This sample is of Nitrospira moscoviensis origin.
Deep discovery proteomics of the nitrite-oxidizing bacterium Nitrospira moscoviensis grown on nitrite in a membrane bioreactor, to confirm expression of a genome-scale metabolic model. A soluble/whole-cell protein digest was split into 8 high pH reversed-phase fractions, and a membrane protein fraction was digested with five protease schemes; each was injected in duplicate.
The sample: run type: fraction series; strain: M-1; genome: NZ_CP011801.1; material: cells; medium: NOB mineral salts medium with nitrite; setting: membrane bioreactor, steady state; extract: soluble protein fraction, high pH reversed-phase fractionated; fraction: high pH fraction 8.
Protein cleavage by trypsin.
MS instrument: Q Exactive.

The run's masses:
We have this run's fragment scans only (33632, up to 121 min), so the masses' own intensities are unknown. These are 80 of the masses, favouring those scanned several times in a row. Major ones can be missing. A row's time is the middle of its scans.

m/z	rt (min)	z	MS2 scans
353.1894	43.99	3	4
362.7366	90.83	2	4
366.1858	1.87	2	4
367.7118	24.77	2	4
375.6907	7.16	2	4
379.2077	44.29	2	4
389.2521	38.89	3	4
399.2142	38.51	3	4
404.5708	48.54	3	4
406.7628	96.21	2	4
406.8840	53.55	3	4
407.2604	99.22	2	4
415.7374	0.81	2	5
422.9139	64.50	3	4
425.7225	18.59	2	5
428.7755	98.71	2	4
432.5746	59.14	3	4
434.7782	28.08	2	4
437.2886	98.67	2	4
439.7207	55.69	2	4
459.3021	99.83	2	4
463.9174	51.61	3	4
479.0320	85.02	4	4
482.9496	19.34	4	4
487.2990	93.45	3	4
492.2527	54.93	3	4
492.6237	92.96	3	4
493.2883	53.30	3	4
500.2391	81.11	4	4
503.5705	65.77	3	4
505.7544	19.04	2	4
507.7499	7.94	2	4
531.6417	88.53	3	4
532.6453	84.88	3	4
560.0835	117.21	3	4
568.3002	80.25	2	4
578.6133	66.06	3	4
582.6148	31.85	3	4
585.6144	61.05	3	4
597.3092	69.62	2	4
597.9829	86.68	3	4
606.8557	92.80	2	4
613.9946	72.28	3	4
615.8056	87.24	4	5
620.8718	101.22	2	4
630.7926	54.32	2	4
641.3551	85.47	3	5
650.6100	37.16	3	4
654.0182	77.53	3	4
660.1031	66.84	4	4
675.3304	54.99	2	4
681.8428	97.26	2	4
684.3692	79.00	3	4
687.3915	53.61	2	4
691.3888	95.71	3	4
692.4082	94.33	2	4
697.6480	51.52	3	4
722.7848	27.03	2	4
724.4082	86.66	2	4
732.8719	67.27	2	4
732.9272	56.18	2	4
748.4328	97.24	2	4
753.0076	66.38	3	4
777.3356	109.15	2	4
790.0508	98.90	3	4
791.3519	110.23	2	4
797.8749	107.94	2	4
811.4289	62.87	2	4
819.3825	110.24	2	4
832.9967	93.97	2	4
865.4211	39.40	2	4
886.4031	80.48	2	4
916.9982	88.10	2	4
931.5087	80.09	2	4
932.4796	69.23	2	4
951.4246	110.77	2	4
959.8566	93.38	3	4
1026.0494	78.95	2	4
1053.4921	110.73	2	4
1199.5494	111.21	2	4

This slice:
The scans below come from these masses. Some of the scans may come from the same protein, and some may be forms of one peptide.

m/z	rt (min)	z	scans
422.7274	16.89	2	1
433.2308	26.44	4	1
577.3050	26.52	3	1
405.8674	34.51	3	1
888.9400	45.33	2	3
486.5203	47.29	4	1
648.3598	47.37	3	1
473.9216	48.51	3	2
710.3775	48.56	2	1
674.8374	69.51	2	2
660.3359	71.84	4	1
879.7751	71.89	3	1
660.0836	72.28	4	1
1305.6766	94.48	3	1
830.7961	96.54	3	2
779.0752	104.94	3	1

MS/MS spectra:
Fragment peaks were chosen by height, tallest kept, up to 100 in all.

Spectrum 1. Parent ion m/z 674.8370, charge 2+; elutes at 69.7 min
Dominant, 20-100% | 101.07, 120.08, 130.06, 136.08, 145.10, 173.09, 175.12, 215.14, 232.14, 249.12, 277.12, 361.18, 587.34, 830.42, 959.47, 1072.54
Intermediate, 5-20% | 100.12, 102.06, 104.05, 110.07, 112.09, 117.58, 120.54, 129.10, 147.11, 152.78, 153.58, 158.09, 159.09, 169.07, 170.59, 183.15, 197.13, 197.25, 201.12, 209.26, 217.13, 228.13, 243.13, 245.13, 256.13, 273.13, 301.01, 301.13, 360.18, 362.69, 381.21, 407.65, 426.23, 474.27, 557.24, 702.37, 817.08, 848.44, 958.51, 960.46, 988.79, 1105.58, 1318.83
Putative IDs:
1. FEIEQDLIEGR [high]
Protein: Metal-dependent carboxypeptidase (NITMOv2_0918, A0A0K2G9S9)
Ion assignments:
Q immonium 101.07
E immonium 102.06
R-NH3 immonium 112.09
F immonium 120.08
y1-NH3 158.09
y1 175.12
EI-CO internal 215.14
y2 232.14
EI internal 243.13
a2 249.12
b2 277.12
y3 361.18
y4 474.27
y5 587.34
y6 702.37
y7 830.42
y8 959.47

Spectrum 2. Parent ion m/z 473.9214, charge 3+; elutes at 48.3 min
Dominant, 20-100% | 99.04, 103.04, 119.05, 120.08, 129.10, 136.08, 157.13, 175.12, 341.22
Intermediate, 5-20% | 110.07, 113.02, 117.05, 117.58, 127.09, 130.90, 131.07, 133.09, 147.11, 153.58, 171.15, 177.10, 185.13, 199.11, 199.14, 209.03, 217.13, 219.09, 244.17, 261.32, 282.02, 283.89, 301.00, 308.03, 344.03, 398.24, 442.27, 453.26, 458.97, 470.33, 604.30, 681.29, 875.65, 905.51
Putative IDs:
1. KMEEYLAITPPK [fairly high]
Protein: Metal-dependent carboxypeptidase (NITMOv2_0918, A0A0K2G9S9)
Ion assignments:
y1-H2O 129.10
Y immonium 136.08
y1 147.11
y2 244.17
y3 341.22
y4 442.27
b5 681.29

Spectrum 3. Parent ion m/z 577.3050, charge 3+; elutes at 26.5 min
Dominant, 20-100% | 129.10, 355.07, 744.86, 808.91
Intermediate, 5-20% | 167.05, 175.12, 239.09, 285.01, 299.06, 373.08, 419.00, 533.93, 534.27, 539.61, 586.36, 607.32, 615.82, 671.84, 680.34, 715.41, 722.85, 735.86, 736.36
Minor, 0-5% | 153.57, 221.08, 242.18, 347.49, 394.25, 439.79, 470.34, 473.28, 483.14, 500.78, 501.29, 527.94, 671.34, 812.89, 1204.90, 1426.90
Putative IDs:
1. LKEETEREELQVAR [high]
Protein: TRAM domain-containing protein (NITMOv2_3471, A0A0K2GFY0)
Ion assignments:
y1 175.12
b2 242.18
y4 473.28
y8(2+) 500.78
y5 586.36
y10(2+) 615.82
y11-H2O(2+) 671.34
y11(2+) 680.34
y6 715.41
y12-H2O(2+) 735.86
y12-H2O(2+) M+1 736.36
y12(2+) 744.86
y13(2+) 808.91

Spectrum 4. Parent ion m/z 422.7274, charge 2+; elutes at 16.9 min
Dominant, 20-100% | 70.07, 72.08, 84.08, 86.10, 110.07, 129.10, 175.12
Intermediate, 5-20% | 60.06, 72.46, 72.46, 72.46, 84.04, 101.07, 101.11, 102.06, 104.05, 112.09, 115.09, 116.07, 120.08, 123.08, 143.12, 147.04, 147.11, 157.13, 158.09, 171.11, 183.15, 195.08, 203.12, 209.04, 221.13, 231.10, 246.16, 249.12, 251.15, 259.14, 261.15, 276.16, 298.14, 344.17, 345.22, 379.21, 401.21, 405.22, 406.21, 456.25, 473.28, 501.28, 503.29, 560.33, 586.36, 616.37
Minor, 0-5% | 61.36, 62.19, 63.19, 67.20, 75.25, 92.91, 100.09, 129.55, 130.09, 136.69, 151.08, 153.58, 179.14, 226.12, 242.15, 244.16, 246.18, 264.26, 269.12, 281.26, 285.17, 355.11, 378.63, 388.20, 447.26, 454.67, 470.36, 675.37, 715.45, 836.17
Relative to scan 3, the neutral mass is about 885.45 Da lighter. The peaks in common include that scan's y1, y4 and y5.
Putative IDs:
1. EELQVAR [high]
Protein: TRAM domain-containing protein (NITMOv2_3471, A0A0K2GFY0)
Ion assignments:
V immonium 72.08
E-H2O immonium 84.04
L/I immonium 86.10
Q immonium 101.07
a1 102.06
R-NH3 immonium 112.09
y1-NH3 158.09
y1 175.12
a2 231.10
y2 246.16
y5-NH3(2+) 285.17
y3 345.22
y4-NH3 456.25
y4 473.28
y5 586.36

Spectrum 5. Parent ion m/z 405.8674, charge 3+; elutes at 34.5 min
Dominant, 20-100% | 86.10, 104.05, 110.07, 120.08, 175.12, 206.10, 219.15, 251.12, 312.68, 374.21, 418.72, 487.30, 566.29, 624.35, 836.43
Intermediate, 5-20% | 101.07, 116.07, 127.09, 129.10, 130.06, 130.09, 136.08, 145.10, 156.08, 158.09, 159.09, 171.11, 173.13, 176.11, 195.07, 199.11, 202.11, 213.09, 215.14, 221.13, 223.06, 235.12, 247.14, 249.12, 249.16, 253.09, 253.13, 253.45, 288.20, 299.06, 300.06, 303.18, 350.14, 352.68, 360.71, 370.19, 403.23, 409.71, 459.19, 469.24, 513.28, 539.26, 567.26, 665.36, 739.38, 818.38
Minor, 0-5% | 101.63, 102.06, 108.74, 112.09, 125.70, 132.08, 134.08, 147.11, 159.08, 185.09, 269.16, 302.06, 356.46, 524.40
Putative IDs:
1. MFTPDHLAQR [high]
Protein: Metal-dependent carboxypeptidase (NITMOv2_0918, A0A0K2G9S9)
Ion assignments:
L/I immonium 86.10
Q immonium 101.07
M immonium 104.05
H immonium 110.07
R-NH3 immonium 112.09
F immonium 120.08
y1-NH3 158.09
TP-CO internal 171.11
y1 175.12
PD-CO internal 185.09
TP internal 199.11
PD internal 213.09
FT-CO internal 221.13
FT internal 249.12
a2 251.12
DH internal 253.09
y2 303.18
y5(2+) 312.68
PDH internal 350.14
y6(2+) 370.19
y3 374.21
y7-H2O(2+) 409.71
y7(2+) 418.72
y8(2+) 469.24
y4 487.30
y5 624.35
y6 739.38
y7 836.43

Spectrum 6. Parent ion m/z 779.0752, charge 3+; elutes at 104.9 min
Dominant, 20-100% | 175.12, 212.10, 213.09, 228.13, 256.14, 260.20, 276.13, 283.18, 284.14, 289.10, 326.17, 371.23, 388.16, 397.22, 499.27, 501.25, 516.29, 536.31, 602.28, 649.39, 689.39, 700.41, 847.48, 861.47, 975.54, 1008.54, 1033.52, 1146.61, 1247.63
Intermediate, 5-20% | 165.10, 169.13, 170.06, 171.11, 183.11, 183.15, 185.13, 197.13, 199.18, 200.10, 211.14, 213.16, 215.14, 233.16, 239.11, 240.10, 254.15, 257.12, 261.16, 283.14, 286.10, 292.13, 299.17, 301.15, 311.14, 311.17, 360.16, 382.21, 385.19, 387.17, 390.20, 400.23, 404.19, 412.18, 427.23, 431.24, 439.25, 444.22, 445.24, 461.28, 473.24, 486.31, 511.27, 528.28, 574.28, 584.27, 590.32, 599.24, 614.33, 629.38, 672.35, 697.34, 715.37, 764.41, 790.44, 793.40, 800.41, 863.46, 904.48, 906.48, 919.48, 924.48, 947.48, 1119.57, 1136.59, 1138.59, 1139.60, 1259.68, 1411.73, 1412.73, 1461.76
Putative IDs:
1. GAVQATPWIFQQFPDLFEIK [high]
Protein: Putative Cytochrome c biogenesis protein, ResB-like (NITMOv2_0705, A0A0K2G842)
Ion assignments:
b3 228.13
y2 260.20
QAT-H2O internal 283.14
AVQ internal 299.17
QAT internal 301.15
PDL internal 326.17
y3-H2O 371.23
TPW internal 385.19
LFE internal 390.20
PWI internal 397.22
FQQ internal 404.19
b5 427.23
y7(2+) 431.24
FPDL internal 473.24
QQFP internal 501.25
b6 528.28
y4 536.31
PDLFE internal 602.28
y5 649.39
PWIFQ internal 672.35
PDLFEI internal 715.37
y6 764.41
b8-H2O 793.40
PWIFQQ internal 800.41
y7 861.47
y14(2+) 904.48
b9-H2O 906.48
b9 924.48
y8 1008.54
y9-NH3 1119.57
y9 1136.59
y19(2+) 1139.60
y10-NH3 1247.63
y11 1411.73
y11 M+1 1412.73

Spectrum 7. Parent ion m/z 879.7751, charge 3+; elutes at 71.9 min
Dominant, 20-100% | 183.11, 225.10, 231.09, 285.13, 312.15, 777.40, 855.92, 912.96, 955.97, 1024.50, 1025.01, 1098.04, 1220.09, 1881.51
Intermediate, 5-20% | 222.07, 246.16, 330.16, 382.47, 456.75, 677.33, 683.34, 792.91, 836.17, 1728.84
Putative IDs:
1. VTEIFHSLQGESTFAGRPC[+57.0215]VFVR [fairly high]
Protein: 7-carboxy-7-deazaguanine synthase (queE, A0A0K2G6P4)
Ion assignments:
b2-H2O 183.11
HS internal 225.10
TE internal 231.09
FH internal 285.13
b3-H2O 312.15
b3 330.16
y6 777.40
y15(2+) 855.92
y17(2+) 955.97
y18(2+) 1024.50
y18(2+) M+1 1025.01
y19(2+) 1098.04

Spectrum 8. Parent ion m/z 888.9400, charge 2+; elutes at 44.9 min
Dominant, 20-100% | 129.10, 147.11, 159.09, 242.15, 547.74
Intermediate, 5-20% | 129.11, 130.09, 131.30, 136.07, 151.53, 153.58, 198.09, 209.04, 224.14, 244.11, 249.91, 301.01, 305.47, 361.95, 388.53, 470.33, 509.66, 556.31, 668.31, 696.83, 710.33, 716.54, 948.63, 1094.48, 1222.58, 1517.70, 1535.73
Putative IDs: unidentified

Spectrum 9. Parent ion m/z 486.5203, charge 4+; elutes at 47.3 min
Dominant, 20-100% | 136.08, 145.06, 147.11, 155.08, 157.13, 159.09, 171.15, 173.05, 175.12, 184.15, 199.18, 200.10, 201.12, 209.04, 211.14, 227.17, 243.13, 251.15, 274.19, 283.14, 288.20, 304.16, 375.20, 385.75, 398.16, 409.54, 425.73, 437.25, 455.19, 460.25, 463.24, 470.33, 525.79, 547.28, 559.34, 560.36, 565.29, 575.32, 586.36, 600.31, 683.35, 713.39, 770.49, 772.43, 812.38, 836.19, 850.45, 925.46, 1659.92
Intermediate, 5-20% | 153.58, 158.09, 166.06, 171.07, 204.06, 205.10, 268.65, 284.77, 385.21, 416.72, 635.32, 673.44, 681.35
Putative IDs:
1. IIPGQDGIVTVHIGGTTHK [high]
Protein: Putative Cytochrome c biogenesis protein, ResB-like (NITMOv2_0705, A0A0K2G842)
Ion assignments:
y1 147.11
a2 199.18
b2 227.17
PGQ internal 283.14
y3 385.21
PGQD internal 398.16
y8-H2O(2+) 416.72
y8(2+) 425.73
VTVH internal 437.25
y10(2+) 525.79
y11(2+) 575.32
y6 600.31
b7 681.35
y7 713.39
y8 850.45

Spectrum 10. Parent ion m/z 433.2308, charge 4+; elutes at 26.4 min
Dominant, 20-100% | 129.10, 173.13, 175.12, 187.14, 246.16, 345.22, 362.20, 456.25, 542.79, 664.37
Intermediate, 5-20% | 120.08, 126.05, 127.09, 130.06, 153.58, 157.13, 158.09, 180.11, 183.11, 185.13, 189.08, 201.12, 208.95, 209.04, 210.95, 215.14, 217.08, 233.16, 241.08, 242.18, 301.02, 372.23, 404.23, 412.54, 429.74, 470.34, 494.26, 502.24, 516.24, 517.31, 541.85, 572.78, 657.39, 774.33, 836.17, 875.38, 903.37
Against scan 4, the neutral mass is about 885.45 Da heavier. Shared peaks include that scan's y1, y2 and y3.
Putative IDs:
1. LKEETEREELQVAR [fairly high]
Protein: TRAM domain-containing protein (NITMOv2_3471, A0A0K2GFY0)
Ion assignments:
y1-NH3 158.09
y1 175.12
b2 242.18
y2 246.16
y3 345.22
y4-NH3 456.25
ETER internal 516.24
b9(2+) 572.78

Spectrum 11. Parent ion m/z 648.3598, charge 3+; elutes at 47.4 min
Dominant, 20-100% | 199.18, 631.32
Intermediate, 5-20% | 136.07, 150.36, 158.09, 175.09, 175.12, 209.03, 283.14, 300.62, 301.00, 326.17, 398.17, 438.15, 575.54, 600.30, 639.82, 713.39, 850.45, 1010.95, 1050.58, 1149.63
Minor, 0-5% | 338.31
Same neutral mass as scan 9, in a different charge state and at about the same time. Recurring here: scan 9's y6, y7 and y8.
Putative IDs:
1. IIPGQDGIVTVHIGGTTHK [fairly high]
Protein: Putative Cytochrome c biogenesis protein, ResB-like (NITMOv2_0705, A0A0K2G842)
Ion assignments:
a2 199.18
PGQ internal 283.14
PGQD internal 398.17
y6 600.30
y7 713.39
y8 850.45
y10 1050.58
y11 1149.63

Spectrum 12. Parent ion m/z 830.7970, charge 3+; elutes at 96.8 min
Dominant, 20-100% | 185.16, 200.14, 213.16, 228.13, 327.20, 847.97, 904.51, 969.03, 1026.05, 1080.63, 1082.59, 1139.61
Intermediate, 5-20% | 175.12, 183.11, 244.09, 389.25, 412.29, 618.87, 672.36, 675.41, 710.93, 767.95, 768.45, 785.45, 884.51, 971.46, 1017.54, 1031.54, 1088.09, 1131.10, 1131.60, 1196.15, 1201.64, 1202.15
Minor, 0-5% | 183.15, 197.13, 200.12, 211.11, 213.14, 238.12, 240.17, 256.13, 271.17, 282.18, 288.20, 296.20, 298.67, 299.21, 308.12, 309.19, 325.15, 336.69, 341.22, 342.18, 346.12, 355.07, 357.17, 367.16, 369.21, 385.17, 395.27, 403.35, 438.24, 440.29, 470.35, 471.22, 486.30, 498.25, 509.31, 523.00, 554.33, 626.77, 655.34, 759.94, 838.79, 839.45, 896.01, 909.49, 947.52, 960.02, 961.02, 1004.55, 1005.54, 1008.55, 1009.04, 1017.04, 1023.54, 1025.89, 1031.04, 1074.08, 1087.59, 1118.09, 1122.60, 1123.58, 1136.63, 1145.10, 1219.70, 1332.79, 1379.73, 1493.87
Putative IDs:
1. VLNINELC[+57.0215]NALRPVVLPGETIR [high]
Protein: TRAM domain-containing protein (NITMOv2_3471, A0A0K2GFY0)
Ion assignments:
y1 175.12
a2 185.16
PV internal 197.13
LN-CO internal 200.14
b2 213.16
LN internal 228.13
NE internal 244.09
y2-NH3 271.17
y2 288.20
PVV internal 296.20
a3 299.21
b3-H2O 309.19
b3 327.20
y6(2+) 336.69
NIN internal 342.18
C[+57.0215]NA internal 346.12
INE internal 357.17
PGET internal 385.17
y3 389.25
a4 412.29
b4 440.29
NINE internal 471.22
PGETI internal 498.25
b5 554.33
y11(2+) 618.87
y6-NH3 655.34
y6 672.36
y12(2+) 675.41
y13(2+) 710.93
y14(2+) 767.95
y14(2+) M+1 768.45
y7 785.45
y15-NH3(2+) 839.45
y15(2+) 847.97
y8 884.51
y16(2+) 904.51
y17-H2O(2+) 960.02
y17(2+) 969.03
y18-H2O(2+) 1017.04
y18-NH3(2+) 1017.54
y18(2+) 1026.05
y19-NH3(2+) 1074.08
y10 1080.63
y19(2+) 1082.59
y20-NH3(2+) 1131.10
y20-NH3(2+) M+1 1131.60
y20(2+) 1139.61
y21(2+) 1196.15
y11-NH3 1219.70
y12-NH3 1332.79

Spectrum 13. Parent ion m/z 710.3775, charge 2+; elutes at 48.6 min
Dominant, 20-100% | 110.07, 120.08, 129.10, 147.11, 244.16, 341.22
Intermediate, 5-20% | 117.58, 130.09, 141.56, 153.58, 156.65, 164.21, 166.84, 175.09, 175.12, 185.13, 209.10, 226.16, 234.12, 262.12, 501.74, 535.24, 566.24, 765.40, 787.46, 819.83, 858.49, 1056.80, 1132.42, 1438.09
The same neutral mass as scan 2, at another charge and at about the same time. Recurring here: scan 2's y1, y2 and y3.
Putative IDs:
1. KMEEYLAITPPK [fairly high]
Protein: Metal-dependent carboxypeptidase (NITMOv2_0918, A0A0K2G9S9)
Ion assignments:
y1-H2O 129.10
y1-NH3 130.09
y1 147.11
y2-H2O 226.16
y2 244.16
y3 341.22
EEYL internal 535.24

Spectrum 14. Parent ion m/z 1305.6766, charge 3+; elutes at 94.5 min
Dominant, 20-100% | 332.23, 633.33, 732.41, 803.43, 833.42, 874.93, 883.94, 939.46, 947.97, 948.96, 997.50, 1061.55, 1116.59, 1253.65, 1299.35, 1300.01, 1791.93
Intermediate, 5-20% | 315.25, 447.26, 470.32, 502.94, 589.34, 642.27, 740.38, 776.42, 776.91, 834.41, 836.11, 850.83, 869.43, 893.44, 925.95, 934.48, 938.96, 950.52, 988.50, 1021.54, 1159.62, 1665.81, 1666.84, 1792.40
Putative IDs: unassigned

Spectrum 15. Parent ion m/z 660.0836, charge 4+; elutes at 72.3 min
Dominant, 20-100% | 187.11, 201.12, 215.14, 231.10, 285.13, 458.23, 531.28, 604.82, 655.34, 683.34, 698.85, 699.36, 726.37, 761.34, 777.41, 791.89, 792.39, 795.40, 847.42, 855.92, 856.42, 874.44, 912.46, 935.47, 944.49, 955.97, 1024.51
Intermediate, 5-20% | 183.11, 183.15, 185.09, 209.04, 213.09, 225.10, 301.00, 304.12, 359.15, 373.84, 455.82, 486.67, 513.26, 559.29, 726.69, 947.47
Same neutral mass as scan 7, at another charge and at about the same time. Recurring here: that scan's y6, y15(2+), y17(2+) and y18(2+).
Putative IDs:
1. VTEIFHSLQGESTFAGRPC[+57.0215]VFVR [high]
Protein: 7-carboxy-7-deazaguanine synthase (queE, A0A0K2G6P4)
Ion assignments:
b2-H2O 183.11
b2 201.12
HS internal 225.10
TE internal 231.10
FH internal 285.13
RPC[+57.0215]V internal 513.26
y9(2+) 531.28
y10(2+) 604.82
y11(2+) 655.34
y18(3+) 683.34
y12(2+) 698.85
y6 777.41
y14(2+) 791.89
y14(2+) M+1 792.39
y15-NH3(2+) 847.42
y15(2+) 855.92
y15(2+) M+1 856.42
y16(2+) 912.46
y17-NH3(2+) 947.47
y17(2+) 955.97
y18(2+) 1024.51

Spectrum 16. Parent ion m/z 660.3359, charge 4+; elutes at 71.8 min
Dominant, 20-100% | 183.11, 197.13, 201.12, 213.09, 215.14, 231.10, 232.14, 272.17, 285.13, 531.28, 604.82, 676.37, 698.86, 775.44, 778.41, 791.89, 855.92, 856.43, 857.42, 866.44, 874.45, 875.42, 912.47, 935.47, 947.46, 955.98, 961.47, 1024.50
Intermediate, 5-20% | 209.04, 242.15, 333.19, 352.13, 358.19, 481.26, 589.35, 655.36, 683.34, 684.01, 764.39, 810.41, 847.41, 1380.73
Putative IDs:
1. VTEIFHSLQGESTFAGRPC[+57.0215]VFVR with an M+1 precursor [fairly high]
Protein: 7-carboxy-7-deazaguanine synthase (queE, A0A0K2G6P4)
Ion assignments:
b2-H2O 183.11
b2 201.12
y9(2+) 531.28
y10(2+) 604.82
y18(3+) 683.34
y12(2+) 698.86
y14(2+) 791.89
y15-NH3(2+) 847.41
y15(2+) 855.92
y15(2+) M+1 856.43
y16(2+) 912.47
y17-NH3(2+) 947.46
y17(2+) 955.98
y18(2+) 1024.50

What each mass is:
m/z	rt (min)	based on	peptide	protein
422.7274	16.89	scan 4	EELQVAR	TRAM domain-containing protein (A0A0K2GFY0)
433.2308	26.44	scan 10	LKEETEREELQVAR	TRAM domain-containing protein (A0A0K2GFY0)
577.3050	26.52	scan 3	LKEETEREELQVAR	TRAM domain-containing protein (A0A0K2GFY0)
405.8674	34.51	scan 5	MFTPDHLAQR	Metal-dependent carboxypeptidase (A0A0K2G9S9)
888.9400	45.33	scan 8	not assigned	-
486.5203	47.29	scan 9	IIPGQDGIVTVHIGGTTHK	Putative Cytochrome c biogenesis protein, ResB-like (A0A0K2G842)
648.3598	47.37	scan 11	IIPGQDGIVTVHIGGTTHK	Putative Cytochrome c biogenesis protein, ResB-like (A0A0K2G842)
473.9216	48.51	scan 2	KMEEYLAITPPK	Metal-dependent carboxypeptidase (A0A0K2G9S9)
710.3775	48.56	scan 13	KMEEYLAITPPK	Metal-dependent carboxypeptidase (A0A0K2G9S9)
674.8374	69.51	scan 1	FEIEQDLIEGR	Metal-dependent carboxypeptidase (A0A0K2G9S9)
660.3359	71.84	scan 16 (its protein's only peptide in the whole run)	VTEIFHSLQGESTFAGRPC[+57.0215]VFVR with an M+1 precursor	queE (rests on one peptide)
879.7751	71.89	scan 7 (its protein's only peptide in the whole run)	VTEIFHSLQGESTFAGRPC[+57.0215]VFVR	queE (rests on one peptide)
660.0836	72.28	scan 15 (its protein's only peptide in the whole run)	VTEIFHSLQGESTFAGRPC[+57.0215]VFVR	queE (rests on one peptide)
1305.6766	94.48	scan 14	not assigned	-
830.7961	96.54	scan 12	VLNINELC[+57.0215]NALRPVVLPGETIR	TRAM domain-containing protein (A0A0K2GFY0)
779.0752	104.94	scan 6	GAVQATPWIFQQFPDLFEIK	Putative Cytochrome c biogenesis protein, ResB-like (A0A0K2G842)

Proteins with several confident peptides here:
- Scans 1, 2, 5 and 13: 3 peptides of Metal-dependent carboxypeptidase (NITMOv2_0918, A0A0K2G9S9). These scans cover residues 373-383, 396-407 and 476-485 of its 510 residues.
- Scans 3, 4, 10 and 12: 3 peptides of TRAM domain-containing protein (NITMOv2_3471, A0A0K2GFY0). These scans cover residues 250-271 and 327-340 of its 341 residues.
- Scans 6, 9 and 11: 2 peptides of Putative Cytochrome c biogenesis protein, ResB-like (NITMOv2_0705, A0A0K2G842). These scans cover residues 364-383 and 439-457 of its 478 residues.